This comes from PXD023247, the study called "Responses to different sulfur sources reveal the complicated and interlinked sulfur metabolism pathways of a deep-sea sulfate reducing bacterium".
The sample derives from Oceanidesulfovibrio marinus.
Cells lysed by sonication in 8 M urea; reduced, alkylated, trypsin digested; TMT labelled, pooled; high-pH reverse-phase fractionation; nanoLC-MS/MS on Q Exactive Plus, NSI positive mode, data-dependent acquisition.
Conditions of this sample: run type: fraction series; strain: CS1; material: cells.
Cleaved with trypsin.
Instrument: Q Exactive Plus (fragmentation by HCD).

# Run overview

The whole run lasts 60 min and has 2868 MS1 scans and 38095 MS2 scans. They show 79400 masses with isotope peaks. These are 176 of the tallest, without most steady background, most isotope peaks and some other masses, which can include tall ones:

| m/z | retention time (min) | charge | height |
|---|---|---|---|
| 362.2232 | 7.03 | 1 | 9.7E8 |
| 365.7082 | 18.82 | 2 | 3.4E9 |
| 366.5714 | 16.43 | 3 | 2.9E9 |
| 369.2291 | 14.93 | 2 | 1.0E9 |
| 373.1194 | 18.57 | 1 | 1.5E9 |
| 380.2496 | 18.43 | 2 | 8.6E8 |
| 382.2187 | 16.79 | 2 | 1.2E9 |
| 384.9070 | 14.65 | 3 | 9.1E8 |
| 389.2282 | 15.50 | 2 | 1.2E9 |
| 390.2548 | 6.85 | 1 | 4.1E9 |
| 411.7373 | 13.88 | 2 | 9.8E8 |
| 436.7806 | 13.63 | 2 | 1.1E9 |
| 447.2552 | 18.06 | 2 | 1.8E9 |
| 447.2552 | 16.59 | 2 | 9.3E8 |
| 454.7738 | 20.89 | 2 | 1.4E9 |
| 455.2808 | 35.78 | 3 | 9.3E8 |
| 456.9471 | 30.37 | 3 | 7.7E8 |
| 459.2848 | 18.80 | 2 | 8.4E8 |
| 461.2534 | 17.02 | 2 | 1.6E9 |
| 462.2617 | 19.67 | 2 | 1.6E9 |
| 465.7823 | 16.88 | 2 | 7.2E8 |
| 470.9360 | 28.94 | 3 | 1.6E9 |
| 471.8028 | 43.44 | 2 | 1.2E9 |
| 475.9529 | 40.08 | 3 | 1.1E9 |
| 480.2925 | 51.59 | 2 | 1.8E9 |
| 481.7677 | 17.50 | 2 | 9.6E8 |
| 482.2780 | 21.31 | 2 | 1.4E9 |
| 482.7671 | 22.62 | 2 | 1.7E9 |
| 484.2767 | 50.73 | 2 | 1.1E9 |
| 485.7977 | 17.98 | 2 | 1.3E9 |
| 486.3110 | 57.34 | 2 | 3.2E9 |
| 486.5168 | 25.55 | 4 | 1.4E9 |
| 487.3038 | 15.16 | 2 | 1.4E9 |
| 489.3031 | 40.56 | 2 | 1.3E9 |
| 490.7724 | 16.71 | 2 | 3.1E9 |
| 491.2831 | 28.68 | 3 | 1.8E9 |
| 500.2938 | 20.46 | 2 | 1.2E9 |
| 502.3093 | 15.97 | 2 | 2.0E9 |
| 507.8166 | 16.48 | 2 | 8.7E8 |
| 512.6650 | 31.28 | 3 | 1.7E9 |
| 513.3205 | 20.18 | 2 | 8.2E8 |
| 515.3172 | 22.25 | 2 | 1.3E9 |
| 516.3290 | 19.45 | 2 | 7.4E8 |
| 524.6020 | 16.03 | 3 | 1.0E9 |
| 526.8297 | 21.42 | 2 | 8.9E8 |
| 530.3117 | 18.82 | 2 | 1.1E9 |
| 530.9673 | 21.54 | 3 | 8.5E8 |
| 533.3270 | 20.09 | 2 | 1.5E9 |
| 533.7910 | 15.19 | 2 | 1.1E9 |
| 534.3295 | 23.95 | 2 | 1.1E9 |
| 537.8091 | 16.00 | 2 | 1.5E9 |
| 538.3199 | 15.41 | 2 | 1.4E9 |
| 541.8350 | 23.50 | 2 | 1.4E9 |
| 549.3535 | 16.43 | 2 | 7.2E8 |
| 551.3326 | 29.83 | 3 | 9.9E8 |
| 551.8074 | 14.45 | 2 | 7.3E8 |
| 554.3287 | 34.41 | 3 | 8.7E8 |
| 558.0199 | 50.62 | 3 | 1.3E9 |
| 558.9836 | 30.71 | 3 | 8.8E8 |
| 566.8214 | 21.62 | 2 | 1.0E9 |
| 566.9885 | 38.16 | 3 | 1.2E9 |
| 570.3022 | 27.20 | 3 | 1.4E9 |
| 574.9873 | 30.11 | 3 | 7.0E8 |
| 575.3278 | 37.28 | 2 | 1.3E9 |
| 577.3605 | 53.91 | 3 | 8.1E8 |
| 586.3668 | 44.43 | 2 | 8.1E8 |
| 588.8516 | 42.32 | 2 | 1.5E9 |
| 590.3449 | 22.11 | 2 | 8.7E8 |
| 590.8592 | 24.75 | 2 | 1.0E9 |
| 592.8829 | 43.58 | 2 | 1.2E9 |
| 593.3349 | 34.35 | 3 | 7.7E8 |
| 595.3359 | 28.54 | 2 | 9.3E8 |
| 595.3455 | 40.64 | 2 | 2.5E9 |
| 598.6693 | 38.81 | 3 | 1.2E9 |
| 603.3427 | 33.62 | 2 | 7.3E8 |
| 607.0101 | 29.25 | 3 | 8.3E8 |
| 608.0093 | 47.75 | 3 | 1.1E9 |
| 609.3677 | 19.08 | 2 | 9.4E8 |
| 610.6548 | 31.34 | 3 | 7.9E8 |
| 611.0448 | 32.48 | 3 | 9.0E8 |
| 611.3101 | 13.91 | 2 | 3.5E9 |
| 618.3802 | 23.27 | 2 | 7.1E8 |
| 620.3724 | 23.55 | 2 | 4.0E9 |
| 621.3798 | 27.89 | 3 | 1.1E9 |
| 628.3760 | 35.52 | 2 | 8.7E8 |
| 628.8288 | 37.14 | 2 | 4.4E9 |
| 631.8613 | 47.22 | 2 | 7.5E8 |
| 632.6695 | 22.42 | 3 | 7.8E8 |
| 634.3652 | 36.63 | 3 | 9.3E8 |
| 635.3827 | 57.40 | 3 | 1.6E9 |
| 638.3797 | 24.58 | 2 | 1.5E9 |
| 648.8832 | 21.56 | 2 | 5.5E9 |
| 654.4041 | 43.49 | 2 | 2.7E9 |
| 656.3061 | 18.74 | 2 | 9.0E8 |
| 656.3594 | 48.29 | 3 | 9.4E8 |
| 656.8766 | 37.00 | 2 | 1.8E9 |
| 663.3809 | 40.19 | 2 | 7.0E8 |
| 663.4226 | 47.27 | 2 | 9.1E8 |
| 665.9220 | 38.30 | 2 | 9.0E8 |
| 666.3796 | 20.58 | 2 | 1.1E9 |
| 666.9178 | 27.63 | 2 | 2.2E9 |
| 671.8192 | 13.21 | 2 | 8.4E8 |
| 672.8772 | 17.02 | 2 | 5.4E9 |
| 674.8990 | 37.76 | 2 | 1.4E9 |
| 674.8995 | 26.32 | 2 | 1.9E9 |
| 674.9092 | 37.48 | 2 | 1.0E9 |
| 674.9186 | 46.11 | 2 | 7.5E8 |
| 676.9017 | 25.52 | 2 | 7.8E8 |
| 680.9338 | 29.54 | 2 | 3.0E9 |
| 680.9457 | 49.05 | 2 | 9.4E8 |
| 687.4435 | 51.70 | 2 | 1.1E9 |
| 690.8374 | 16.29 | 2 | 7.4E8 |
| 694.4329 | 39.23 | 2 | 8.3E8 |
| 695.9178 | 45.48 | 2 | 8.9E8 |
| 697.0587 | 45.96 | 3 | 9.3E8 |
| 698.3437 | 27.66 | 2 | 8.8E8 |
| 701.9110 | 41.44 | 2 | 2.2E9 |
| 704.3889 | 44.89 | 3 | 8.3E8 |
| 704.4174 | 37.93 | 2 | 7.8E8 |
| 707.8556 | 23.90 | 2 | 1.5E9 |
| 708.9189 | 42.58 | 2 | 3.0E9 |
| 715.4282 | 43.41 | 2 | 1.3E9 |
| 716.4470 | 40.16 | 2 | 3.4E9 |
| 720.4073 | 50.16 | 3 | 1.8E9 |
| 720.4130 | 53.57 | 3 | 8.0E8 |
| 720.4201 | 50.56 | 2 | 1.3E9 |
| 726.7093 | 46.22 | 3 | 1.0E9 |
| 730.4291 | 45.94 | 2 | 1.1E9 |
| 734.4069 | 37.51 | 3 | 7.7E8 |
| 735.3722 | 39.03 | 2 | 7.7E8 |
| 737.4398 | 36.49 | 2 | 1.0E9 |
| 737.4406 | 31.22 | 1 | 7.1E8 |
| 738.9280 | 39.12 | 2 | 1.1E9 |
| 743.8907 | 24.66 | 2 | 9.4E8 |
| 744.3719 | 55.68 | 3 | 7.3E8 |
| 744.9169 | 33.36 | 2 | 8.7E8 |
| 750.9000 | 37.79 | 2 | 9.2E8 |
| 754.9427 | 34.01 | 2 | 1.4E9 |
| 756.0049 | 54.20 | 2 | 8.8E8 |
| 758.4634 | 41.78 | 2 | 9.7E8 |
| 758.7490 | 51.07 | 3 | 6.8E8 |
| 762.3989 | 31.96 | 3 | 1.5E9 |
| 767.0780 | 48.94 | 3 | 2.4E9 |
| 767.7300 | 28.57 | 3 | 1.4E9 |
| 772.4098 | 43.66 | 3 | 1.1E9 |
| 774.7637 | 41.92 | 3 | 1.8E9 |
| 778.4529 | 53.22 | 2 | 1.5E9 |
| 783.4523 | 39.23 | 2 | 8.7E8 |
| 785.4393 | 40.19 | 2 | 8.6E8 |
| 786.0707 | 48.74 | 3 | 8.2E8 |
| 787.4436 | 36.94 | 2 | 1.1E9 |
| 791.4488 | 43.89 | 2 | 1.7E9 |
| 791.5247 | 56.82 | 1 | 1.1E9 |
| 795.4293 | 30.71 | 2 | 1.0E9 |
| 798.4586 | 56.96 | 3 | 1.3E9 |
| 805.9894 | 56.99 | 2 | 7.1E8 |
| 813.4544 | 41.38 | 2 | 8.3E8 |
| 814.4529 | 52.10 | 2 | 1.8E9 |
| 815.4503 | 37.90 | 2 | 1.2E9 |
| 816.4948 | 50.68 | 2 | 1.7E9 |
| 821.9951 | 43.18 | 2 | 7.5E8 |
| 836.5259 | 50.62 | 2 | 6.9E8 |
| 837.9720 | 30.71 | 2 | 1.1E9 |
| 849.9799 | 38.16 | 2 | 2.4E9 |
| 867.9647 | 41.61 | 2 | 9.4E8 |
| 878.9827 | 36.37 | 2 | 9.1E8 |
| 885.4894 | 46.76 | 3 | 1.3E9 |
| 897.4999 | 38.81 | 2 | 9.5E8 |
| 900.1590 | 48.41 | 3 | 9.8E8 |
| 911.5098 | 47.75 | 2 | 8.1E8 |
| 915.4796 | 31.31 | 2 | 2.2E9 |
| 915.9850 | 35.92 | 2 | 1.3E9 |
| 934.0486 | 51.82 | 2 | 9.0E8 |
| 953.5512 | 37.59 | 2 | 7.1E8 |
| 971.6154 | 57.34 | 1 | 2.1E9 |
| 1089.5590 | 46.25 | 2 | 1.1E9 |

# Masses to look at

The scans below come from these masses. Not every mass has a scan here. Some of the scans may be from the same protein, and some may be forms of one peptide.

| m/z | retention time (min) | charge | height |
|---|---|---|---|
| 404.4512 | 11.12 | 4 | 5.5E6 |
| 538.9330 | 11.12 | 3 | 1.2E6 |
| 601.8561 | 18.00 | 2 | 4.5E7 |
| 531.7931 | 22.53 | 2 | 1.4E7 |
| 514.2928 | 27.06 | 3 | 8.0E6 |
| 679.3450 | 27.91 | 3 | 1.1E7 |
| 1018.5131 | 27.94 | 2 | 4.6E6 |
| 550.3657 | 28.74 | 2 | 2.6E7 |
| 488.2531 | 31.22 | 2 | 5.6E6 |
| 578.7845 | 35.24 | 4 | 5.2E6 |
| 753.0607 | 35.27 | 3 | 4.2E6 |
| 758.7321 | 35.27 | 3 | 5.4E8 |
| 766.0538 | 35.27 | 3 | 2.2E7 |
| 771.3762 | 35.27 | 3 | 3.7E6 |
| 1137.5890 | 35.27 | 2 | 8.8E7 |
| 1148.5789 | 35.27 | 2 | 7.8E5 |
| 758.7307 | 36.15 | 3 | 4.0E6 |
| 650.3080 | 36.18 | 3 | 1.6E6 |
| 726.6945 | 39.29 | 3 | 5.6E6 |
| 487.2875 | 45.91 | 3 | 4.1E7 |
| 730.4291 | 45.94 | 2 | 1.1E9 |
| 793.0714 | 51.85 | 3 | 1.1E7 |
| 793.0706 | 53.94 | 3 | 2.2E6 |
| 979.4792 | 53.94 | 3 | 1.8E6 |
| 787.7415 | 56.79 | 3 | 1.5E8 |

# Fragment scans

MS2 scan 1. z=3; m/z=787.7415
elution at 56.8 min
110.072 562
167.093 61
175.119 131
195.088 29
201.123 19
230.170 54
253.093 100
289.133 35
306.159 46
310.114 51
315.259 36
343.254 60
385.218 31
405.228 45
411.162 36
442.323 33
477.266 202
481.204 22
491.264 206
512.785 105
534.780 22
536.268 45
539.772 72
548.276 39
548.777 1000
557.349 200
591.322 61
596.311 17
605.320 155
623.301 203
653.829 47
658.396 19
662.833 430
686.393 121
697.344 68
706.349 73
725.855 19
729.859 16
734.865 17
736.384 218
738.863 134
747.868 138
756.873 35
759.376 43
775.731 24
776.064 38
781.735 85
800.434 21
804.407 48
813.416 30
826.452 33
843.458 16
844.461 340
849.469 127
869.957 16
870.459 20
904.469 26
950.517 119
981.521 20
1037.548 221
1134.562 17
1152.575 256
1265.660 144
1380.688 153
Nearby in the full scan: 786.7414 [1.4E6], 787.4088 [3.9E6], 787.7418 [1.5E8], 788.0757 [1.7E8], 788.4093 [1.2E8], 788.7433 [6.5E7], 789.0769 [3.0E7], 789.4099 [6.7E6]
Assignments: 175.119 -> y1+ | 306.159 -> y2+ | 405.228 -> y3+ | 536.268 -> y4+ | 623.301 -> y5+ | 736.384 -> y6+ | 849.469 -> y7+ | 950.517 -> y8+ | 1037.548 -> y9+ | 1152.575 -> y10+ | 1265.660 -> y11+ | 1380.688 -> y12+ | 759.376 -> y13++ | 343.254 -> b1+ | 442.323 -> b2+ | 557.349 -> b3+ | 686.393 -> b4+ | 844.461 -> b6+ | 981.521 -> b7+ | 491.264 -> b7++ | 548.777 -> b8++ | 605.320 -> b9++ | 662.833 -> b10++ | 706.349 -> b11++ | 756.873 -> b12++ | 813.416 -> b13++ | 869.957 -> b14++ | 289.133 -> y2-NH3+ | 1134.562 -> y10-H2O+ | 826.452 -> b6-H2O+ | 539.772 -> b8-H2O++ | 596.311 -> b9-H2O++ | 653.829 -> b10-H2O++ | 697.344 -> b11-H2O++ | 747.868 -> b12-H2O++ | 804.407 -> b13-H2O++ | 904.469 -> b15-H2O++ | 315.259 -> a1+ | 658.396 -> a4+ | 781.735 -> precursor-H2O+++ | 167.093 -> int. GH-CO | 195.088 -> int. GH | 201.123 -> int. LS | 253.093 -> int. HD | 310.114 -> int. GHD | 411.162 -> int. TGHD | 481.204 -> int. HDLD | 110.072 -> imm(H) | 230.170 -> tag ion | 870.459 -> b14++ 13C
Suggested sequence: [TMT6plex]-IVDETGHDLDSTLLSMVMR
ID confidence: confident
Other possibilities: none

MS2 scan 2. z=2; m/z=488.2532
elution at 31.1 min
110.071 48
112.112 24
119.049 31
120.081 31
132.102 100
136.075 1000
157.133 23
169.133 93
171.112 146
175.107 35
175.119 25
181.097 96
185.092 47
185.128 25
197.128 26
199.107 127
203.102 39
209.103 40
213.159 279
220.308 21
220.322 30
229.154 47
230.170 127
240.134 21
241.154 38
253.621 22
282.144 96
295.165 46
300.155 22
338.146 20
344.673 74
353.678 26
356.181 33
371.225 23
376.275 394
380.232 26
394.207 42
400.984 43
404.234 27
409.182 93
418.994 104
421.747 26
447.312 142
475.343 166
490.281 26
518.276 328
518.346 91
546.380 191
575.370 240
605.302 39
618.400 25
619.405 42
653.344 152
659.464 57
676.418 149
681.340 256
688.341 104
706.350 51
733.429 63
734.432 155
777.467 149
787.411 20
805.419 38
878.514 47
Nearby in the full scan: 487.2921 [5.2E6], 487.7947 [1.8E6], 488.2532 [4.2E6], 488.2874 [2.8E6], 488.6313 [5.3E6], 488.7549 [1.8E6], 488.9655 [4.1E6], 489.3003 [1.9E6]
Assignments: none
Suggested sequence: no confident match

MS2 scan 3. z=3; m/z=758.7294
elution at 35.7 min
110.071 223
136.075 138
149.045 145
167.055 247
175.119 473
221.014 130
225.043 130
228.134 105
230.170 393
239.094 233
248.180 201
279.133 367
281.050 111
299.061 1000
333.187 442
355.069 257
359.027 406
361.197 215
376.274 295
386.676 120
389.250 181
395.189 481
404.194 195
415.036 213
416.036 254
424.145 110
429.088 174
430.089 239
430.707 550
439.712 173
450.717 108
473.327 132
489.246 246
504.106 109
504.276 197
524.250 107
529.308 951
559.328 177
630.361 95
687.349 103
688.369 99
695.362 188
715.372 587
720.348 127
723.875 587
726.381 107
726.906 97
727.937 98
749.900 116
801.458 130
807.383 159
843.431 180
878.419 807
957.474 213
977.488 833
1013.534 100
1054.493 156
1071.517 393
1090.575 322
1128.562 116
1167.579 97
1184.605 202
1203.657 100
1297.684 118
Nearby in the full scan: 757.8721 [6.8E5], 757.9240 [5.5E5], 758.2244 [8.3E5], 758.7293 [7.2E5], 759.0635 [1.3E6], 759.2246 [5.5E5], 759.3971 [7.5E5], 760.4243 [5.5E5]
Assignments: 175.119 -> y1+ | 333.187 -> y3+ | 529.308 -> y5+ | 715.372 -> y7+ | 843.431 -> y8+ | 957.474 -> y9+ | 1071.517 -> y10+ | 1184.605 -> y11+ | 1297.684 -> y12+ | 720.348 -> b4+ | 807.383 -> b5+ | 878.419 -> b6+ | 977.488 -> b7+ | 1090.575 -> b8+ | 1203.657 -> b9+ | 1054.493 -> y10-NH3+ | 1167.579 -> y11-NH3+ | 230.170 -> tag ion
Suggested sequence: [TMT6plex]-FDNNSAVLLNNQGEPVGTR
ID confidence: confident
Other possibilities: none

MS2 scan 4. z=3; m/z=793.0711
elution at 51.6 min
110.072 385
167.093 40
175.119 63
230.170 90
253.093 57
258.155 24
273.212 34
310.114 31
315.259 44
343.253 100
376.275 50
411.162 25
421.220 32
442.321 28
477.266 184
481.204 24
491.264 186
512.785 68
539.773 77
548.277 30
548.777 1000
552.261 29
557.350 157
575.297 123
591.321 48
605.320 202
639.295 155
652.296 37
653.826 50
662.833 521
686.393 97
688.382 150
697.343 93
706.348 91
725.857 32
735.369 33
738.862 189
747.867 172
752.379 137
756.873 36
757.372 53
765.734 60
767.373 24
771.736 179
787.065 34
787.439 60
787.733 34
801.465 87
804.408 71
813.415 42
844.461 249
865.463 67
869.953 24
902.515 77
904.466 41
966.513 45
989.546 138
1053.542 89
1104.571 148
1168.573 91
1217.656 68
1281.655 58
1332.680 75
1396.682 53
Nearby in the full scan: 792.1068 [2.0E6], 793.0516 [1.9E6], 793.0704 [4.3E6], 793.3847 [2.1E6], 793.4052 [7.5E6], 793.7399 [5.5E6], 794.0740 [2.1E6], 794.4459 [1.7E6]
Against scan 1, the neutral mass is about 15.99 Da heavier. Shared peaks include scan 1's b8++, b9++, b10++, b11++, b12++, b13++, b14++ and y1+. Shifted by that mass: that scan's y3+ to 421.220, y4+ to 552.261, y5+ to 639.295, y6+ to 752.379, y7+ to 865.463.
Assignments: 175.119 -> y1+ | 421.220 -> y3+ | 552.261 -> y4+ | 639.295 -> y5+ | 752.379 -> y6+ | 865.463 -> y7+ | 966.513 -> y8+ | 1053.542 -> y9+ | 1168.573 -> y10+ | 1281.655 -> y11+ | 1396.682 -> y12+ | 767.373 -> y13++ | 343.253 -> b1+ | 442.321 -> b2+ | 557.350 -> b3+ | 686.393 -> b4+ | 787.439 -> b5+ | 844.461 -> b6+ | 491.264 -> b7++ | 548.777 -> b8++ | 605.320 -> b9++ | 662.833 -> b10++ | 706.348 -> b11++ | 756.873 -> b12++ | 813.415 -> b13++ | 869.953 -> b14++ | 258.155 -> y2-CH4SO+ | 575.297 -> y5-CH4SO+ | 688.382 -> y6-CH4SO+ | 801.465 -> y7-CH4SO+ | 902.515 -> y8-CH4SO+ | 989.546 -> y9-CH4SO+ | 1104.571 -> y10-CH4SO+ | 1217.656 -> y11-CH4SO+ | 1332.680 -> y12-CH4SO+ | 735.369 -> y13-CH4SO++ | 539.773 -> b8-H2O++ | 653.826 -> b10-H2O++ | 697.343 -> b11-H2O++ | 747.867 -> b12-H2O++ | 804.408 -> b13-H2O++ | 904.466 -> b15-H2O++ | 315.259 -> a1+ | 771.736 -> precursor-CH4SO+++ | 787.065 -> precursor-H2O+++ | 253.093 -> int. HD | 310.114 -> int. GHD | 411.162 -> int. TGHD | 481.204 -> int. HDLD | 110.072 -> imm(H) | 230.170 -> tag ion | 757.372 -> b12++ 13C
Suggested sequence: [TMT6plex]-IVDETGHDLDSTLLSMVM[Oxidation]R
ID confidence: fairly confident
Other possibilities: [TMT6plex]-IVDETGHDLDSTLLSM[Oxidation]VMR - doubtful
Same sequence; the site is what is uncertain.

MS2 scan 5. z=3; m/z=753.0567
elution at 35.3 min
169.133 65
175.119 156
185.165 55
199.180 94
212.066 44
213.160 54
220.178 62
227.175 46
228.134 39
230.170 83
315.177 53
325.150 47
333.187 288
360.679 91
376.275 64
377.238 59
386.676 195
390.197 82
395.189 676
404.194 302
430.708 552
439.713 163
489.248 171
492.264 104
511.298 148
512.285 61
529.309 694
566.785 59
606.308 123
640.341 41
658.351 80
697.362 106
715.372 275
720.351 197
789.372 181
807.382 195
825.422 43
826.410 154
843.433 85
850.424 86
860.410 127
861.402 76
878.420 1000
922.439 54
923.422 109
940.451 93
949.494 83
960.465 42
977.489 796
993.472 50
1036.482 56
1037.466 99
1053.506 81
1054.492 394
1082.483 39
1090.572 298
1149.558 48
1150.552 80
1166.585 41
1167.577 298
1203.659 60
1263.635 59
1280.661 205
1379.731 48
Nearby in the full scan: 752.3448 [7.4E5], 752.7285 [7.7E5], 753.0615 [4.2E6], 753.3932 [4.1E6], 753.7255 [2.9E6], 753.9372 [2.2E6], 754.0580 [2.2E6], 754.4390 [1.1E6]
Assignments: 175.119 -> y1+ | 333.187 -> y3+ | 529.309 -> y5+ | 658.351 -> y6+ | 715.372 -> y7+ | 843.433 -> y8+ | 940.451 -> y9+ | 1054.492 -> y10+ | 1167.577 -> y11+ | 1280.661 -> y12+ | 1379.731 -> y13+ | 377.238 -> b1+ | 492.264 -> b2+ | 606.308 -> b3+ | 720.351 -> b4+ | 807.382 -> b5+ | 878.420 -> b6+ | 977.489 -> b7+ | 1090.572 -> b8+ | 1203.659 -> b9+ | 315.177 -> y3-H2O+ | 511.298 -> y5-H2O+ | 512.285 -> y5-NH3+ | 640.341 -> y6-H2O+ | 697.362 -> y7-H2O+ | 825.422 -> y8-H2O+ | 922.439 -> y9-H2O+ | 923.422 -> y9-NH3+ | 1036.482 -> y10-H2O+ | 1037.466 -> y10-NH3+ | 1149.558 -> y11-H2O+ | 1150.552 -> y11-NH3+ | 1263.635 -> y12-NH3+ | 789.372 -> b5-H2O+ | 860.410 -> b6-H2O+ | 960.465 -> b7-NH3+ | 850.424 -> a6+ | 949.494 -> a7+ | 185.165 -> int. VL-CO | 199.180 -> int. LL-CO | 212.066 -> int. NN[Ammonia-loss] | 213.160 -> int. VL | 227.175 -> int. LL | 228.134 -> int. LN | 325.150 -> int. LNN[Ammonia-loss] | 230.170 -> tag ion
Suggested sequence: [TMT6plex]-FDNNSAVLLNN[Ammonia-loss]QGEPVGTR
ID confidence: doubtful
Other possibilities: none

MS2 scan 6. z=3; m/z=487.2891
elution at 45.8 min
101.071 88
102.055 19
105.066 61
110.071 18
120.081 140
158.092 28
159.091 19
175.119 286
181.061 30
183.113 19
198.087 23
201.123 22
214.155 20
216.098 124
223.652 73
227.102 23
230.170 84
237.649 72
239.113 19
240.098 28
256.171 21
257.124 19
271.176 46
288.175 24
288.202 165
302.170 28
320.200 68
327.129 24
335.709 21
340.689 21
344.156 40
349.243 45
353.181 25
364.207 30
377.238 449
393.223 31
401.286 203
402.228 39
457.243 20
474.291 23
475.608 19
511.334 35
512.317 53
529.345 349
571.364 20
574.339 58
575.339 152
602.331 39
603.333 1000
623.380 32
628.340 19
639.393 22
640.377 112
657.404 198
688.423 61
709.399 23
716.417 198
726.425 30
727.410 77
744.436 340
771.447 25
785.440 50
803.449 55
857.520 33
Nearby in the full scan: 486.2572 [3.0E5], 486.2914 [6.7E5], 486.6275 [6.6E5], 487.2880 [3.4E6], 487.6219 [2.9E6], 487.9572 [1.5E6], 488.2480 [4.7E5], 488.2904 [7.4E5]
Assignments: 175.119 -> y1+ | 288.202 -> y2+ | 401.286 -> y3+ | 529.345 -> y4+ | 657.404 -> y5+ | 744.436 -> y6+ | 857.520 -> y7+ | 377.238 -> b1+ | 474.291 -> b2+ | 603.333 -> b3+ | 716.417 -> b4+ | 803.449 -> b5+ | 158.092 -> y1-NH3+ | 271.176 -> y2-NH3+ | 511.334 -> y4-H2O+ | 512.317 -> y4-NH3+ | 640.377 -> y5-NH3+ | 726.425 -> y6-H2O+ | 727.410 -> y6-NH3+ | 364.207 -> y6-NH3++ | 785.440 -> b5-H2O+ | 349.243 -> a1+ | 575.339 -> a3+ | 688.423 -> a4+ | 183.113 -> int. IS-H2O | 198.087 -> int. SQ-H2O | 201.123 -> int. IS | 216.098 -> int. SQ | 227.102 -> int. PE | 257.124 -> int. QQ | 344.156 -> int. SQQ | 457.243 -> int. ISQQ | 101.071 -> imm(Q) | 102.055 -> imm(E) | 120.081 -> imm(F) | 230.170 -> tag ion
Suggested sequence: [TMT6plex]-FPEISQQILR
ID confidence: confident
Other possibilities: none

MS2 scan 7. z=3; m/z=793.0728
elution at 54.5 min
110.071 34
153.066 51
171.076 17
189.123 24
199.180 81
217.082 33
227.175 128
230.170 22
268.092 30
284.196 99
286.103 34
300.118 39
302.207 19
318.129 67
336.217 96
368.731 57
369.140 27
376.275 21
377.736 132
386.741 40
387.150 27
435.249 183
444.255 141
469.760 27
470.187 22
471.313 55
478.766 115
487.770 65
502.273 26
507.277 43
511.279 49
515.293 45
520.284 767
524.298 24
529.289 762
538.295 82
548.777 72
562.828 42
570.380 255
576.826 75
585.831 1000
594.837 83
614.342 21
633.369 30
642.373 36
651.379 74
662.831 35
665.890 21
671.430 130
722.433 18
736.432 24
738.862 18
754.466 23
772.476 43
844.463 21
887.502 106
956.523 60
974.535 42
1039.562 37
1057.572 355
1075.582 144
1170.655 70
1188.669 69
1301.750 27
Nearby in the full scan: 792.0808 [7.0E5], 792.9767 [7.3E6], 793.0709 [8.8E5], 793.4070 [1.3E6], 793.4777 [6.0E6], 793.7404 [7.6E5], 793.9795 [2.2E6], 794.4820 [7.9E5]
Assignments: 844.463 -> b6+ | 548.777 -> b8++ | 662.831 -> b10++ | 110.071 -> imm(H) | 230.170 -> tag ion
Suggested sequence: [TMT6plex]-IVDETGHDLDSTLLSM[Oxidation]VMR
ID confidence: doubtful
Other possibilities: [TMT6plex]-IVDETGHDLDSTLLSMVM[Oxidation]R - doubtful
Same sequence; the site is what is uncertain.

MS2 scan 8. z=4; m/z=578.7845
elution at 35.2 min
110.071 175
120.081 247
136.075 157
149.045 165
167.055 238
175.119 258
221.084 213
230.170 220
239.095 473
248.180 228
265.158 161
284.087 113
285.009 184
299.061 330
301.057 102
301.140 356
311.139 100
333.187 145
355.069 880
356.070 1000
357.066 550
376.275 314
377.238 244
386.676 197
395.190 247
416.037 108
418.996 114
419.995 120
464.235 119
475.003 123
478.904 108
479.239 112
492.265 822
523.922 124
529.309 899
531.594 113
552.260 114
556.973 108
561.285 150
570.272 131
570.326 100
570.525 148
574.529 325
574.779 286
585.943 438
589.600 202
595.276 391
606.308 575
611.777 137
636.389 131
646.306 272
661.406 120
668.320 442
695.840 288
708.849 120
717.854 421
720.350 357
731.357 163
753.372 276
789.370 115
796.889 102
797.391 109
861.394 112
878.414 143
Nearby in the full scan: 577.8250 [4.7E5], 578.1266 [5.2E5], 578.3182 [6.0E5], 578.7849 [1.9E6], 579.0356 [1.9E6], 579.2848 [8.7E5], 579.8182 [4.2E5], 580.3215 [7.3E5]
Relative to scan 3, this peptide measures about 37.94 Da heavier. The peaks in common include that scan's b4+, b6+, y1+, y3+ and y5+.
Assignments: 175.119 -> y1+ | 333.187 -> y3+ | 529.309 -> y5+ | 265.158 -> y5++ | 611.777 -> y11++ | 668.320 -> y12++ | 717.854 -> y13++ | 753.372 -> y14++ | 796.889 -> y15++ | 377.238 -> b1+ | 492.265 -> b2+ | 606.308 -> b3+ | 720.350 -> b4+ | 878.414 -> b6+ | 708.849 -> y13-H2O++ | 789.370 -> b5-H2O+ | 861.394 -> b6-NH3+ | 574.529 -> precursor-NH3++++ | 120.081 -> imm(F) | 230.170 -> tag ion | 574.779 -> precursor-NH3++++ 13C | 797.391 -> y15++ 13C
Suggested sequence: [TMT6plex]-FDNNSAVLLNNQGEPVGTR and a calcium ion in place of two protons (+37.947 Da), position not fixed by the fragments
ID confidence: fairly confident
Other possibilities: none

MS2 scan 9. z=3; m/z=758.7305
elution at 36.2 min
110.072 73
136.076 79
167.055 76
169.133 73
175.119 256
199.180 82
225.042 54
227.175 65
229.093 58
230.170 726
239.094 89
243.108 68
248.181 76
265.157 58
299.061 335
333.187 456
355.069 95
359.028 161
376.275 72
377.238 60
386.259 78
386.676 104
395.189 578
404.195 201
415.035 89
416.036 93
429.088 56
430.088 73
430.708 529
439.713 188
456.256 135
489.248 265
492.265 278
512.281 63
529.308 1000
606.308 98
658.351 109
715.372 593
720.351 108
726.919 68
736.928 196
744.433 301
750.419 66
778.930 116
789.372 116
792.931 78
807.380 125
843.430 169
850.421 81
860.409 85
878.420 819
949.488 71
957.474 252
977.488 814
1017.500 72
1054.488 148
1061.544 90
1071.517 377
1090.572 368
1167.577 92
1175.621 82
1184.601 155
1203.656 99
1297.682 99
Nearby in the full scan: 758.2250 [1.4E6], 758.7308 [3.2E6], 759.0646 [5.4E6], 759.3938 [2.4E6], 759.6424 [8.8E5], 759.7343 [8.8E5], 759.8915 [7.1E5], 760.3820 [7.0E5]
Same precursor as scan 3. The peaks in common include scan 3's y3+, y5+, y7+, y8+, y9+, y10+, y11+ and y12+.
Assignments: 175.119 -> y1+ | 333.187 -> y3+ | 529.308 -> y5+ | 265.157 -> y5++ | 658.351 -> y6+ | 715.372 -> y7+ | 843.430 -> y8+ | 957.474 -> y9+ | 1071.517 -> y10+ | 1184.601 -> y11+ | 1297.682 -> y12+ | 377.238 -> b1+ | 492.265 -> b2+ | 606.308 -> b3+ | 720.351 -> b4+ | 807.380 -> b5+ | 878.420 -> b6+ | 977.488 -> b7+ | 1090.572 -> b8+ | 1203.656 -> b9+ | 512.281 -> y5-NH3+ | 1054.488 -> y10-NH3+ | 1167.577 -> y11-NH3+ | 789.372 -> b5-H2O+ | 860.409 -> b6-H2O+ | 850.421 -> a6+ | 949.488 -> a7+ | 199.180 -> int. LL-CO | 227.175 -> int. LL | 229.093 -> int. NN | 243.108 -> int. NQ | 230.170 -> tag ion
Suggested sequence: [TMT6plex]-FDNNSAVLLNNQGEPVGTR
ID confidence: confident
Other possibilities: none

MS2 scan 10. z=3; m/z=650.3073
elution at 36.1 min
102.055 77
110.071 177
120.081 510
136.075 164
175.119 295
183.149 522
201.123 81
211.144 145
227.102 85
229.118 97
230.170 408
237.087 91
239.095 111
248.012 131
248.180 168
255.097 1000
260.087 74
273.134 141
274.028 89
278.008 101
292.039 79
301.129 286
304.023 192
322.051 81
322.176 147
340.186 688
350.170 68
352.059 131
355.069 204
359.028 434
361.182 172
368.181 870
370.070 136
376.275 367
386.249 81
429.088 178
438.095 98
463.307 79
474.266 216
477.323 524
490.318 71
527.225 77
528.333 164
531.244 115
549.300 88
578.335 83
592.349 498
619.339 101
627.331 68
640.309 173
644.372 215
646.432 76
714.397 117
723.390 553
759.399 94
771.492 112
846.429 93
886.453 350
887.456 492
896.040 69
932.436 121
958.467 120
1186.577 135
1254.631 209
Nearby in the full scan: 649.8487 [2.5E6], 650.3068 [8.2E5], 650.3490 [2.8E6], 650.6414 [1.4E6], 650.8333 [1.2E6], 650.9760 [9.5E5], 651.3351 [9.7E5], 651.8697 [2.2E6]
Assignments: 175.119 -> y1+ | 361.182 -> y3+ | 474.266 -> y4+ | 644.372 -> y6+ | 759.399 -> y7+ | 846.429 -> y8+ | 301.129 -> b2+ | 527.225 -> b4+ | 640.309 -> b5+ | 273.134 -> a2+ | 102.055 -> imm(E) | 110.071 -> imm(H) | 120.081 -> imm(F) | 136.075 -> imm(Y)
Suggested sequence: HYPEIFGSGDSDGLLADR
ID confidence: confident
Other possibilities: none

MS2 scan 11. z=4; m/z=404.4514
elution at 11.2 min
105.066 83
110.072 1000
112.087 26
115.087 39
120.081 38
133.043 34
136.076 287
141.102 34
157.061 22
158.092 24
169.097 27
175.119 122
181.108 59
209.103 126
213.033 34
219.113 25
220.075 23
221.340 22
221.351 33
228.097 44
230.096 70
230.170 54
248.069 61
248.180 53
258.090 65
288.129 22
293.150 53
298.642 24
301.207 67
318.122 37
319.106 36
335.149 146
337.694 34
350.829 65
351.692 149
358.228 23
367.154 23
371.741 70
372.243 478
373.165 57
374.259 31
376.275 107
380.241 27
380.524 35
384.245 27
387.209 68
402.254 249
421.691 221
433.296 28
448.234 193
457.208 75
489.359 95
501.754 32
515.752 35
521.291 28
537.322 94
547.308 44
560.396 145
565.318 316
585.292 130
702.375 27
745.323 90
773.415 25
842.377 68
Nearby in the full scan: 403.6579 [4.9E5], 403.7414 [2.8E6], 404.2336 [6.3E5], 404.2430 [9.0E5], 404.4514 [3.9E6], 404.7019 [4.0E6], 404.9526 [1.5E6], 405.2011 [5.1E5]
Assignments: 175.119 -> y1+ | 335.149 -> y2+ | 448.234 -> y3+ | 585.292 -> y4+ | 293.150 -> y4++ | 745.323 -> y5+ | 373.165 -> y5++ | 842.377 -> y6+ | 421.691 -> y6++ | 457.208 -> y7++ | 350.829 -> y8+++ | 301.207 -> b1+ | 402.254 -> b2+ | 565.318 -> b3+ | 702.375 -> b4+ | 351.692 -> b4++ | 773.415 -> b5+ | 387.209 -> b5++ | 515.752 -> b7++ | 158.092 -> y1-NH3+ | 318.122 -> y2-NH3+ | 384.245 -> b2-H2O+ | 547.308 -> b3-H2O+ | 374.259 -> a2+ | 537.322 -> a3+ | 141.102 -> int. AP-CO | 169.097 -> int. AP | 181.108 -> int. HA-CO | 209.103 -> int. HA | 230.096 -> int. PC[Carbamidomethyl]-CO | 258.090 -> int. PC[Carbamidomethyl] | 110.072 -> imm(H) | 112.087 -> imm(R-NH3) | 133.043 -> imm(C(cam)) | 136.076 -> imm(Y) | 230.170 -> tag ion
Suggested sequence: [TMT6plex]-ATYHAPC[Carbamidomethyl]HLC[Carbamidomethyl]R
ID confidence: confident
Other possibilities: none

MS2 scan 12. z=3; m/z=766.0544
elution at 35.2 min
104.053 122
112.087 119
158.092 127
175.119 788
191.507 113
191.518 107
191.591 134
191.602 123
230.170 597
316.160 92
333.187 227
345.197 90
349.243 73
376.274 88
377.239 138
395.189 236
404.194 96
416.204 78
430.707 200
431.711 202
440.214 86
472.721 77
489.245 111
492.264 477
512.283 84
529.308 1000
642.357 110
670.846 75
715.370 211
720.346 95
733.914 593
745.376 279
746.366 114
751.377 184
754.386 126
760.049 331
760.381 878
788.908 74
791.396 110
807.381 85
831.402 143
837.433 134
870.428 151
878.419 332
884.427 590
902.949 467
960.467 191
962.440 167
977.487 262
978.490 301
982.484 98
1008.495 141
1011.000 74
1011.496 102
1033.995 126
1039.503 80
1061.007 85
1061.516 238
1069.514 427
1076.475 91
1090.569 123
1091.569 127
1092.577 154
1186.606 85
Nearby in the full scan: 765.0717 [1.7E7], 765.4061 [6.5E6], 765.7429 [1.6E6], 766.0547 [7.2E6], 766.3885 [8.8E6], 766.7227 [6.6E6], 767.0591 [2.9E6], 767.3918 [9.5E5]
Compared with scan 9, the neutral mass is about 21.97 Da heavier. Shared peaks include that scan's b4+, b5+, b6+, b7+, b8+, y1+, y3+ and y5+.
Assignments: 175.119 -> y1+ | 333.187 -> y3+ | 529.308 -> y5+ | 788.908 -> y15++ | 902.949 -> y17++ | 960.467 -> y18++ | 377.239 -> b1+ | 492.264 -> b2+ | 720.346 -> b4+ | 807.381 -> b5+ | 878.419 -> b6+ | 977.487 -> b7+ | 1090.569 -> b8+ | 158.092 -> y1-NH3+ | 316.160 -> y3-NH3+ | 512.283 -> y5-NH3+ | 1076.475 -> y10-NH3+ | 349.243 -> a1+ | 760.049 -> precursor-H2O+++ | 760.381 -> precursor-NH3+++ | 112.087 -> imm(R-NH3) | 230.170 -> tag ion | 978.490 -> b7+ 13C | 1091.569 -> b8+ 13C | 1092.577 -> b8+ 13C2
Suggested sequence: [TMT6plex]-FDNNSAVLLNNQGEPVGTR and a sodium ion in place of a proton (+21.982 Da), position not fixed by the fragments
ID confidence: fairly confident
Other possibilities: none

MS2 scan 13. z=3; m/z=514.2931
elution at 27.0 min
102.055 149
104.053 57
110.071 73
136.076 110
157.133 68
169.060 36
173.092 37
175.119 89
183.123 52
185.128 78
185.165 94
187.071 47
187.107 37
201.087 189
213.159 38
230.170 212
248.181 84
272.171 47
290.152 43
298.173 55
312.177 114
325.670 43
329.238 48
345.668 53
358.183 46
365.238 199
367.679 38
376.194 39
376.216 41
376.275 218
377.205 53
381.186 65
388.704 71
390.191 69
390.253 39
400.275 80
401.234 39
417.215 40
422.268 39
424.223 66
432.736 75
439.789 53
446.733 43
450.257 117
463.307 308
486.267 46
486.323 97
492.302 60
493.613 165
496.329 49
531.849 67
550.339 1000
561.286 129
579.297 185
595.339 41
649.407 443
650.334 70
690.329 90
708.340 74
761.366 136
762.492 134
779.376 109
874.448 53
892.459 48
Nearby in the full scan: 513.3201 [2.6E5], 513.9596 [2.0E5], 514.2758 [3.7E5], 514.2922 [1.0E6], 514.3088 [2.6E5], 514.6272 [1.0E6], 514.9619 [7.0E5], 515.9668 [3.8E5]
Assignments: 376.275 -> y1+ | 463.307 -> y2+ | 550.339 -> y3+ | 649.407 -> y4+ | 762.492 -> y5+ | 579.297 -> b3+ | 708.340 -> b4+ | 779.376 -> b5+ | 892.459 -> b6+ | 561.286 -> b3-H2O+ | 690.329 -> b4-H2O+ | 761.366 -> b5-H2O+ | 874.448 -> b6-H2O+ | 157.133 -> int. AL-CO | 173.092 -> int. EA-CO | 185.128 -> int. AL | 185.165 -> int. LV-CO | 187.107 -> int. VS | 201.087 -> int. EA | 213.159 -> int. LV | 102.055 -> imm(E) | 136.076 -> imm(Y) | 230.170 -> tag ion
Suggested sequence: [TMT6plex]-EGYEALVSSK[TMT6plex]
ID confidence: confident
Other possibilities: none

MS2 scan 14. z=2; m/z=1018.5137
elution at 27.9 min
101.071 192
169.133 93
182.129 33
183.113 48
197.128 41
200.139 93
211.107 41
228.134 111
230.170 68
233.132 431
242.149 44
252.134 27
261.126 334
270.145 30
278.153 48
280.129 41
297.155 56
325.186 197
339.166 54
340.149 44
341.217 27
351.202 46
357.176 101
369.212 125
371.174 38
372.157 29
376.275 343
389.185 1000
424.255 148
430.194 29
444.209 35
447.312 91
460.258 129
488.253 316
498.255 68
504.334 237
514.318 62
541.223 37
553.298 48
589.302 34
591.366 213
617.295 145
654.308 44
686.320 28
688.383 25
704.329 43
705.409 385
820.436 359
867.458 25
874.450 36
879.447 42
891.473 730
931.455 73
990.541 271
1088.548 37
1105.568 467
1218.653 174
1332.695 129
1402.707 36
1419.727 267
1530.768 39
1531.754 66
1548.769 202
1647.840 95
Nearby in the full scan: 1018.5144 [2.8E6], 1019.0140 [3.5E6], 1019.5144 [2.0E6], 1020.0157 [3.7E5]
Assignments: 376.275 -> y1+ | 447.312 -> y2+ | 504.334 -> y3+ | 591.366 -> y4+ | 705.409 -> y5+ | 820.436 -> y6+ | 891.473 -> y7+ | 990.541 -> y8+ | 1105.568 -> y9+ | 1218.653 -> y10+ | 1332.695 -> y11+ | 1419.727 -> y12+ | 1548.769 -> y13+ | 1647.840 -> y14+ | 261.126 -> b2+ | 389.185 -> b3+ | 488.253 -> b4+ | 617.295 -> b5+ | 704.329 -> b6+ | 931.455 -> b8+ | 688.383 -> y5-NH3+ | 874.450 -> y7-NH3+ | 1088.548 -> y9-NH3+ | 1402.707 -> y12-NH3+ | 1530.768 -> y13-H2O+ | 1531.754 -> y13-NH3+ | 879.447 -> y15-H2O++ | 197.128 -> b2-CH4SO+ | 325.186 -> b3-CH4SO+ | 371.174 -> b3-H2O+ | 372.157 -> b3-NH3+ | 424.255 -> b4-CH4SO+ | 553.298 -> b5-CH4SO+ | 686.320 -> b6-H2O+ | 867.458 -> b8-CH4SO+ | 233.132 -> a2+ | 460.258 -> a4+ | 589.302 -> a5+ | 200.139 -> int. QV-CO | 228.134 -> int. QV | 242.149 -> int. IQ | 339.166 -> int. QVE-H2O | 341.217 -> int. IQV | 357.176 -> int. QVE | 430.194 -> int. VESN | 444.209 -> int. QVES | 101.071 -> imm(Q) | 230.170 -> tag ion
Suggested sequence: M[Oxidation]IQVESNLDVADNSGAK[TMT6plex]
ID confidence: confident
Other possibilities: none

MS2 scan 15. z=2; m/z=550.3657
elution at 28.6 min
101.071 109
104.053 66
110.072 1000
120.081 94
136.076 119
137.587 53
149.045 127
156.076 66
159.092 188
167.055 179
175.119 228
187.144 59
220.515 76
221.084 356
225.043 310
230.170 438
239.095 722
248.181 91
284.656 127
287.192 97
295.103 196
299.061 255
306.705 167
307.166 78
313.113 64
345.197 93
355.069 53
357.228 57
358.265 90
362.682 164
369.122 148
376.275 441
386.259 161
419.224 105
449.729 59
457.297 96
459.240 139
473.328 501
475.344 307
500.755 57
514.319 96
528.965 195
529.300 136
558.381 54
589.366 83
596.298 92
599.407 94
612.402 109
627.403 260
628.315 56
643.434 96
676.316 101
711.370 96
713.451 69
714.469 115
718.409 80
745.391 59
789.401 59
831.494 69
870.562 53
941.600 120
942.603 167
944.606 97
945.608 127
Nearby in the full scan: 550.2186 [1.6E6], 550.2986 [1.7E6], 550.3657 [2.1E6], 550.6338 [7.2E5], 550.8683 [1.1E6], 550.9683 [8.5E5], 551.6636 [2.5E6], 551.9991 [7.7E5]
Assignments: 376.275 -> y1+ | 473.328 -> y2+ | 643.434 -> y4+ | 714.469 -> y5+ | 287.192 -> b1+ | 386.259 -> b2+ | 457.297 -> b3+ | 514.319 -> b4+ | 627.403 -> b5+ | 358.265 -> a2+ | 599.407 -> a5+ | 230.170 -> tag ion
Suggested sequence: [TMT6plex]-GVAGLPK[TMT6plex]
ID confidence: confident
Other possibilities: none

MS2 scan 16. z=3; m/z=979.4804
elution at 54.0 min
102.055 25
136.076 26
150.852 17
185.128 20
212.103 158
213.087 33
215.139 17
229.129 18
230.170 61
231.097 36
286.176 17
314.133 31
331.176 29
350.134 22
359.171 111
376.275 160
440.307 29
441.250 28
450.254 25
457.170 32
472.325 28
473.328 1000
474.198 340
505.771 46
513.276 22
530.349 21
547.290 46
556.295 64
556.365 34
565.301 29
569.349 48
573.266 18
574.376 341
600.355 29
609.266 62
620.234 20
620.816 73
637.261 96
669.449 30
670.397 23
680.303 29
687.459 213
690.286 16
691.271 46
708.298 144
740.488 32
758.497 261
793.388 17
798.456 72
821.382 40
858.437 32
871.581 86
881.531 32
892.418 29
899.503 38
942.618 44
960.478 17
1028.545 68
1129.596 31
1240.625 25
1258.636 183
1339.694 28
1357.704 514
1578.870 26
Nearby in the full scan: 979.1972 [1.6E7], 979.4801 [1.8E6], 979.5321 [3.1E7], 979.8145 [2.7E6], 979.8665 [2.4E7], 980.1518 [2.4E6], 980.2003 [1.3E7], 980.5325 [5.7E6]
Assignments: 960.478 -> y8+ | 609.266 -> y10-H2O++ | 102.055 -> imm(E) | 230.170 -> tag ion
Suggested sequence: [TMT6plex]-LDNIEATGAEMIITDC[Carbamidomethyl]PGC[Carbamidomethyl]VMQIR
ID confidence: tentative
Other possibilities: none

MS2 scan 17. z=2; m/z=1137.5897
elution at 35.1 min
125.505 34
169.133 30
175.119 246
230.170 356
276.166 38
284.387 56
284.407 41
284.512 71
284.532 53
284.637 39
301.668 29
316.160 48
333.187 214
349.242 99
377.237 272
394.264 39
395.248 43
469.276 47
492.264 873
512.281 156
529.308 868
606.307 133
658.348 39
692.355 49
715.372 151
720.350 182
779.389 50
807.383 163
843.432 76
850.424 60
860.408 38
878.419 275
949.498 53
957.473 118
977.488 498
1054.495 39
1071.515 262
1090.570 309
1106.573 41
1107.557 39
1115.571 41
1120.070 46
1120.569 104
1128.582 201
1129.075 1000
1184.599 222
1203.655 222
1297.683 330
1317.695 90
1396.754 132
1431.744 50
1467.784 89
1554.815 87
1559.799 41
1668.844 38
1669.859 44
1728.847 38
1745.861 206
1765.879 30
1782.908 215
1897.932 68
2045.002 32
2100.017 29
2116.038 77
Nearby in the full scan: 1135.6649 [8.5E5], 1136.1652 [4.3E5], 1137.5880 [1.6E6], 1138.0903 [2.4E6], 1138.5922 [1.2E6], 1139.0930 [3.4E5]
The same neutral mass as scan 3, in a different charge state. Recurring here: that scan's y3+, y5+, y7+, y8+, y9+, y10+, y11+ and y12+.
Assignments: 175.119 -> y1+ | 276.166 -> y2+ | 333.187 -> y3+ | 529.308 -> y5+ | 658.348 -> y6+ | 715.372 -> y7+ | 843.432 -> y8+ | 957.473 -> y9+ | 1071.515 -> y10+ | 1184.599 -> y11+ | 1297.683 -> y12+ | 1396.754 -> y13+ | 1467.784 -> y14+ | 1554.815 -> y15+ | 1782.908 -> y17+ | 1897.932 -> y18+ | 377.237 -> b1+ | 492.264 -> b2+ | 606.307 -> b3+ | 720.350 -> b4+ | 807.383 -> b5+ | 878.419 -> b6+ | 977.488 -> b7+ | 1090.570 -> b8+ | 1203.655 -> b9+ | 1317.695 -> b10+ | 1431.744 -> b11+ | 1559.799 -> b12+ | 1745.861 -> b14+ | 316.160 -> y3-NH3+ | 512.281 -> y5-NH3+ | 1054.495 -> y10-NH3+ | 1765.879 -> y17-NH3+ | 860.408 -> b6-H2O+ | 1728.847 -> b14-NH3+ | 349.242 -> a1+ | 692.355 -> a4+ | 779.389 -> a5+ | 850.424 -> a6+ | 949.498 -> a7+ | 1128.582 -> precursor-H2O++ | 1129.075 -> precursor-NH3++ | 230.170 -> tag ion
Suggested sequence: [TMT6plex]-FDNNSAVLLNNQGEPVGTR
ID confidence: confident
Other possibilities: none

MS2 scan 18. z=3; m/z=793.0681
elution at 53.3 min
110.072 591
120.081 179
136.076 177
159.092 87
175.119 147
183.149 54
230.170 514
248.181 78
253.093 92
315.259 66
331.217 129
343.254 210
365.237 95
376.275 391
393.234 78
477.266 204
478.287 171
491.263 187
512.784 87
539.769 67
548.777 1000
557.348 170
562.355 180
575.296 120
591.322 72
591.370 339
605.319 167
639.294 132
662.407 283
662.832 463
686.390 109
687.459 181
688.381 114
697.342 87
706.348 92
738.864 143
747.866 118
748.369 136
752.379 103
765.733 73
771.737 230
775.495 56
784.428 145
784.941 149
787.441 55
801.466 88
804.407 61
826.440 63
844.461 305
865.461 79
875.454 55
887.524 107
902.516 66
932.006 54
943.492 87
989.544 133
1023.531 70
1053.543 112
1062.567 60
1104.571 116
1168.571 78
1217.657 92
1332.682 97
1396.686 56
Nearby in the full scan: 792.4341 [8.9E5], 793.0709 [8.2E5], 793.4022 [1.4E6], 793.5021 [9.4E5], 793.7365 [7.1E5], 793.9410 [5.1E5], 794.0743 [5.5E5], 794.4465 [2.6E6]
The same precursor as scan 4, but 2 min later. Shared peaks include scan 4's b11++, y1+, y5+, y6+, y7+, y9+, y10+ and y12+.
Assignments: 175.119 -> y1+ | 639.294 -> y5+ | 752.379 -> y6+ | 865.461 -> y7+ | 1053.543 -> y9+ | 1168.571 -> y10+ | 1396.686 -> y12+ | 343.254 -> b1+ | 557.348 -> b3+ | 686.390 -> b4+ | 787.441 -> b5+ | 844.461 -> b6+ | 491.263 -> b7++ | 548.777 -> b8++ | 605.319 -> b9++ | 662.832 -> b10++ | 706.348 -> b11++ | 575.296 -> y5-CH4SO+ | 688.381 -> y6-CH4SO+ | 801.466 -> y7-CH4SO+ | 902.516 -> y8-CH4SO+ | 989.544 -> y9-CH4SO+ | 1104.571 -> y10-CH4SO+ | 1217.657 -> y11-CH4SO+ | 1332.682 -> y12-CH4SO+ | 539.769 -> b8-H2O++ | 697.342 -> b11-H2O++ | 747.866 -> b12-H2O++ | 804.407 -> b13-H2O++ | 315.259 -> a1+ | 771.737 -> precursor-CH4SO+++ | 253.093 -> int. HD | 110.072 -> imm(H) | 230.170 -> tag ion | 748.369 -> b12-H2O++ 13C
Suggested sequence: [TMT6plex]-IVDETGHDLDSTLLSMVM[Oxidation]R
ID confidence: tentative
Other possibilities: [TMT6plex]-IVDETGHDLDSTLLSM[Oxidation]VMR - tentative
Same sequence; the site is what is uncertain.

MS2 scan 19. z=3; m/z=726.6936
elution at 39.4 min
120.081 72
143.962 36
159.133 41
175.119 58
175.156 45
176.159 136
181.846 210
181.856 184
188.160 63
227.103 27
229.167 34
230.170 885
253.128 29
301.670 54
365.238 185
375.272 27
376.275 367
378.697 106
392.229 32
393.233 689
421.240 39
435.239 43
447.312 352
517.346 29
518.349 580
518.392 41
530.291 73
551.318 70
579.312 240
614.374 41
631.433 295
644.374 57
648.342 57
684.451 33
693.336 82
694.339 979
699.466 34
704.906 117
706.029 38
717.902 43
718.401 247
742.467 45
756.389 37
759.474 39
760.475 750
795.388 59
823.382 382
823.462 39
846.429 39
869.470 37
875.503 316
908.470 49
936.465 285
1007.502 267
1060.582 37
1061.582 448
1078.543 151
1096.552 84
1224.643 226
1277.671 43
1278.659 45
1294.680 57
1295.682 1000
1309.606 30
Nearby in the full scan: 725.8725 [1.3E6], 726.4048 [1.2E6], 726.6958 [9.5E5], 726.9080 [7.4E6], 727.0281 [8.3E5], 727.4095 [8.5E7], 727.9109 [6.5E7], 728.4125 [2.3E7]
Relative to scan 10, this peptide measures about 229.16 Da heavier. Recurring here: that scan's y1+, y6+ and y8+. Shifted by that mass: that scan's b2+ to 530.291, b4+ to 756.389, b5+ to 869.470.
Assignments: 175.119 -> y1+ | 644.374 -> y6+ | 846.429 -> y8+ | 1309.606 -> y13+ | 530.291 -> b2+ | 756.389 -> b4+ | 378.697 -> b4++ | 869.470 -> b5+ | 435.239 -> b5++ | 120.081 -> imm(F) | 230.170 -> tag ion
Suggested sequence: [TMT6plex]-HYPEIFGSGDSDGLLADR
ID confidence: fairly confident
Other possibilities: none
Further peaks fit a co-eluting peptide: [TMT6plex]-YWDEIAAK[TMT6plex] (2+, m/z 727.41): 376.275 -> y1+ | 447.312 -> y2+ | 518.349 -> y3+ | 579.312 -> b2+ | 631.433 -> y4+ | 694.339 -> b3+ | 760.475 -> y5+ | 823.382 -> b4+ | 875.503 -> y6+ | 936.465 -> b5+ | 1007.502 -> b6+ | 1061.582 -> y7+ | 1078.543 -> b7+

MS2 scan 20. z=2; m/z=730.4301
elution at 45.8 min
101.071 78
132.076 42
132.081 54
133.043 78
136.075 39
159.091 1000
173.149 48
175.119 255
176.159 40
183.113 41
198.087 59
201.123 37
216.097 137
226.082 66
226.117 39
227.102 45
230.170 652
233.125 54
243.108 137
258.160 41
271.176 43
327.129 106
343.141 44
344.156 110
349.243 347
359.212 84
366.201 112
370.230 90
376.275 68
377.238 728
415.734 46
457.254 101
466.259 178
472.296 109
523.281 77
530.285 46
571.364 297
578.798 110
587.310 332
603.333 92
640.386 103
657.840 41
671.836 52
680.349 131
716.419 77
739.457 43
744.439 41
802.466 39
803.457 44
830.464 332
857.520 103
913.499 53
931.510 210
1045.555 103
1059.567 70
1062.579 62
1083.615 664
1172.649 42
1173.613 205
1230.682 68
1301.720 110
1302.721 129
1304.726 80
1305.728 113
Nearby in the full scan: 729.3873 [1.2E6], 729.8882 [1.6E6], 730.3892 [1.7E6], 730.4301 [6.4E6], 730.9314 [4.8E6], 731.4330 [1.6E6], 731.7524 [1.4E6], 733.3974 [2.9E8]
Same neutral mass as scan 6, at another charge and at about the same time. Shared peaks include scan 6's b1+, b3+, b4+, b5+, y1+, y6+ and y7+.
Assignments: 175.119 -> y1+ | 744.439 -> y6+ | 857.520 -> y7+ | 1083.615 -> y9+ | 377.238 -> b1+ | 603.333 -> b3+ | 716.419 -> b4+ | 803.457 -> b5+ | 931.510 -> b6+ | 1059.567 -> b7+ | 1172.649 -> b8+ | 271.176 -> y2-NH3+ | 913.499 -> b6-H2O+ | 349.243 -> a1+ | 344.156 -> int. SQQ | 101.071 -> imm(Q) | 230.170 -> tag ion
Suggested sequence: [TMT6plex]-FPEISQQILR
ID confidence: confident
Other possibilities: none

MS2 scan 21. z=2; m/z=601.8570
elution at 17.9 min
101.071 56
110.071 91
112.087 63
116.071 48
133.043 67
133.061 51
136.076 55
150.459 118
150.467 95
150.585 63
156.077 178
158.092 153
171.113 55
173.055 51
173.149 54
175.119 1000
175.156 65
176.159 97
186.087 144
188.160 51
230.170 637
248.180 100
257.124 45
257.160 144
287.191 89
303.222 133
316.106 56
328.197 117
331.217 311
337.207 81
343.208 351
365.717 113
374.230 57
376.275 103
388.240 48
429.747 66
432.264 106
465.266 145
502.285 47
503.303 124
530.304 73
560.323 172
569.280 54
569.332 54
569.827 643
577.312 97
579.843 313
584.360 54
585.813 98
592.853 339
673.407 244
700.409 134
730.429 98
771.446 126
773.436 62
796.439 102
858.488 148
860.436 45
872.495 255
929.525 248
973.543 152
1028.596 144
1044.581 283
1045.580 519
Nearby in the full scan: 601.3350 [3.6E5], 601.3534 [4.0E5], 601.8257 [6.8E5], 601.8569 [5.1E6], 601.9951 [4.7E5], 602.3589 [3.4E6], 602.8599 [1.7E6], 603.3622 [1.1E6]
Assignments: 175.119 -> y1+ | 530.304 -> y5+ | 700.409 -> y7+ | 771.446 -> y8+ | 872.495 -> y9+ | 331.217 -> b1+ | 432.264 -> b2+ | 503.303 -> b3+ | 560.323 -> b4+ | 673.407 -> b5+ | 730.429 -> b6+ | 858.488 -> b7+ | 929.525 -> b8+ | 1028.596 -> b9+ | 158.092 -> y1-NH3+ | 257.160 -> y2-NH3+ | 328.197 -> y3-NH3+ | 303.222 -> a1+ | 592.853 -> precursor-H2O++ | 171.113 -> int. GI | 186.087 -> int. GQ | 257.124 -> int. GQA | 101.071 -> imm(Q) | 112.087 -> imm(R-NH3) | 230.170 -> tag ion
Suggested sequence: [TMT6plex]-TTAGIGQAVR
ID confidence: confident
Other possibilities: none

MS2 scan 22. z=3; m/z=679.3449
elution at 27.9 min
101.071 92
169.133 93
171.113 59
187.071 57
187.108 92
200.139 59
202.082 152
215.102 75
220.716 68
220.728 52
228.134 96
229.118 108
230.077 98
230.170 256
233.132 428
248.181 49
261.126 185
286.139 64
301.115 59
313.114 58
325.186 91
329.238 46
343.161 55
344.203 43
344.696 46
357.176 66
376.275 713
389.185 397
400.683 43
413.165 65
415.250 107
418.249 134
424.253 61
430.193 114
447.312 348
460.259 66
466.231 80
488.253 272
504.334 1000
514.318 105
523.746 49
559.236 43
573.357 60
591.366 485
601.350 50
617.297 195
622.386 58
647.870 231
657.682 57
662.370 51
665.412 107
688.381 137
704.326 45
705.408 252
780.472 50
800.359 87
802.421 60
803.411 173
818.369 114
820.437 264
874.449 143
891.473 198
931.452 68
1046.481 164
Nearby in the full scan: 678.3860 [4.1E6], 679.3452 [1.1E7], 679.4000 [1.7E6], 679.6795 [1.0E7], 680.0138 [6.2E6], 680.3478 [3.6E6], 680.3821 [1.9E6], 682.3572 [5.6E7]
Same neutral mass as scan 14, at another charge and at about the same time. The peaks in common include scan 14's b8+, y1+, y2+, y3+, y4+, y5+, y6+ and y7+.
Assignments: 376.275 -> y1+ | 447.312 -> y2+ | 504.334 -> y3+ | 591.366 -> y4+ | 705.408 -> y5+ | 820.437 -> y6+ | 891.473 -> y7+ | 261.126 -> b2+ | 389.185 -> b3+ | 488.253 -> b4+ | 617.297 -> b5+ | 704.326 -> b6+ | 818.369 -> b7+ | 931.452 -> b8+ | 1046.481 -> b9+ | 573.357 -> y4-H2O+ | 688.381 -> y5-NH3+ | 344.203 -> y5-H2O++ | 344.696 -> y5-NH3++ | 802.421 -> y6-H2O+ | 803.411 -> y6-NH3+ | 874.449 -> y7-NH3+ | 325.186 -> b3-CH4SO+ | 424.253 -> b4-CH4SO+ | 800.359 -> b7-H2O+ | 233.132 -> a2+ | 460.259 -> a4+ | 171.113 -> int. VA | 187.071 -> int. AD | 187.108 -> int. DV-CO | 200.139 -> int. QV-CO | 202.082 -> int. SN | 215.102 -> int. DV | 228.134 -> int. QV | 229.118 -> int. VE | 230.077 -> int. DN | 286.139 -> int. DVA | 301.115 -> int. ADN | 343.161 -> int. NLD | 357.176 -> int. QVE | 430.193 -> int. VESN | 101.071 -> imm(Q) | 230.170 -> tag ion
Suggested sequence: M[Oxidation]IQVESNLDVADNSGAK[TMT6plex]
ID confidence: confident
Other possibilities: none

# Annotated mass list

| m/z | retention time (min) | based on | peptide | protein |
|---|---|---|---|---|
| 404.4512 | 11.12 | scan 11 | [TMT6plex]-ATYHAPC[Carbamidomethyl]HLC[Carbamidomethyl]R | 4Fe-4S dicluster domain-containing protein (A0ABX6NFS2) |
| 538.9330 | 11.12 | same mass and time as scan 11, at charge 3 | [TMT6plex]-ATYHAPC[Carbamidomethyl]HLC[Carbamidomethyl]R | 4Fe-4S dicluster domain-containing protein (A0ABX6NFS2) |
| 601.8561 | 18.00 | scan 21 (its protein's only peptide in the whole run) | [TMT6plex]-TTAGIGQAVR | corrinoid adenosyltransferase (A0A6P1ZF57) (rests on one peptide) |
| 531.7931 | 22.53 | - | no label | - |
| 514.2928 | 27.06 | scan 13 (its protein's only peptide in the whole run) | [TMT6plex]-EGYEALVSSK[TMT6plex] | rpoZ (rests on one peptide) |
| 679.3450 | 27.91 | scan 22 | M[Oxidation]IQVESNLDVADNSGAK[TMT6plex] | rplN |
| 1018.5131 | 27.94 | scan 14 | M[Oxidation]IQVESNLDVADNSGAK[TMT6plex] | rplN |
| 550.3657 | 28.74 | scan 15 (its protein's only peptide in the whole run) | [TMT6plex]-GVAGLPK[TMT6plex] | Uncharacterized protein (A0ABX6NJP5) (rests on one peptide) |
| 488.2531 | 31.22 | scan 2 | no label | - |
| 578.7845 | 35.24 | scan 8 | [TMT6plex]-FDNNSAVLLNNQGEPVGTR and a calcium ion in place of two protons (+37.947 Da), position not fixed by the fragments | rplN |
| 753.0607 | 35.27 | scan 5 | [TMT6plex]-FDNNSAVLLNN[Ammonia-loss]QGEPVGTR (only a guess) | rplN, if the peptide is right |
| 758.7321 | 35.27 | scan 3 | [TMT6plex]-FDNNSAVLLNNQGEPVGTR | rplN |
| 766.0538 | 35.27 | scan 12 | [TMT6plex]-FDNNSAVLLNNQGEPVGTR plus a sodium ion in place of a proton (+21.982 Da), site not determined | rplN |
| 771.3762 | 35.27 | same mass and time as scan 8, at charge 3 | [TMT6plex]-FDNNSAVLLNNQGEPVGTR + a calcium ion in place of two protons (+37.947 Da) (site open) | rplN |
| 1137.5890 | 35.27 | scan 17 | [TMT6plex]-FDNNSAVLLNNQGEPVGTR | rplN |
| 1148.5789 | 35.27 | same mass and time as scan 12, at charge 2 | [TMT6plex]-FDNNSAVLLNNQGEPVGTR with a sodium ion in place of a proton (+21.982 Da) (unlocalised) | rplN |
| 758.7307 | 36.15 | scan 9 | [TMT6plex]-FDNNSAVLLNNQGEPVGTR | rplN |
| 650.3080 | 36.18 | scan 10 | HYPEIFGSGDSDGLLADR | 4Fe-4S dicluster domain-containing protein (A0ABX6NFS2) |
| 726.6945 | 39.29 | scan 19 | [TMT6plex]-HYPEIFGSGDSDGLLADR | 4Fe-4S dicluster domain-containing protein (A0ABX6NFS2) |
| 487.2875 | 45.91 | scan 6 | [TMT6plex]-FPEISQQILR | 4Fe-4S dicluster domain-containing protein (A0ABX6NFS2) |
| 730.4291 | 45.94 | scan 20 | [TMT6plex]-FPEISQQILR | 4Fe-4S dicluster domain-containing protein (A0ABX6NFS2) |
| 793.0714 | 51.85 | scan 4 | [TMT6plex]-IVDETGHDLDSTLLSMVM[Oxidation]R (site uncertain) | 4Fe-4S dicluster domain-containing protein (A0ABX6NFS2) |
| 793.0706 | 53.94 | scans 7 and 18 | [TMT6plex]-IVDETGHDLDSTLLSMVM[Oxidation]R (site uncertain) | 4Fe-4S dicluster domain-containing protein (A0ABX6NFS2) |
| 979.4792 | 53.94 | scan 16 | [TMT6plex]-LDNIEATGAEMIITDC[Carbamidomethyl]PGC[Carbamidomethyl]VMQIR (uncertain) | 4Fe-4S dicluster domain-containing protein (A0ABX6NFS2), if the peptide is right |
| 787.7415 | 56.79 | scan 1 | [TMT6plex]-IVDETGHDLDSTLLSMVMR | 4Fe-4S dicluster domain-containing protein (A0ABX6NFS2) |

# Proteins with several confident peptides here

- Scans 1, 4, 6, 10, 11, 18, 19 and 20: 4 peptides of 4Fe-4S dicluster domain-containing protein (E8L03_10985, A0ABX6NFS2). These scans cover residues 390-408, 566-583, 613-623 and 662-671 of its 722 residues. Scans 7 and 16 may belong here too.
- Scans 3, 8, 9, 12, 14, 17 and 22: 2 peptides of Large ribosomal subunit protein uL14 (rplN, A0A6P1ZDW1). These scans cover residues 1-17 and 79-97 of its 122 residues. Scan 5 may belong here too.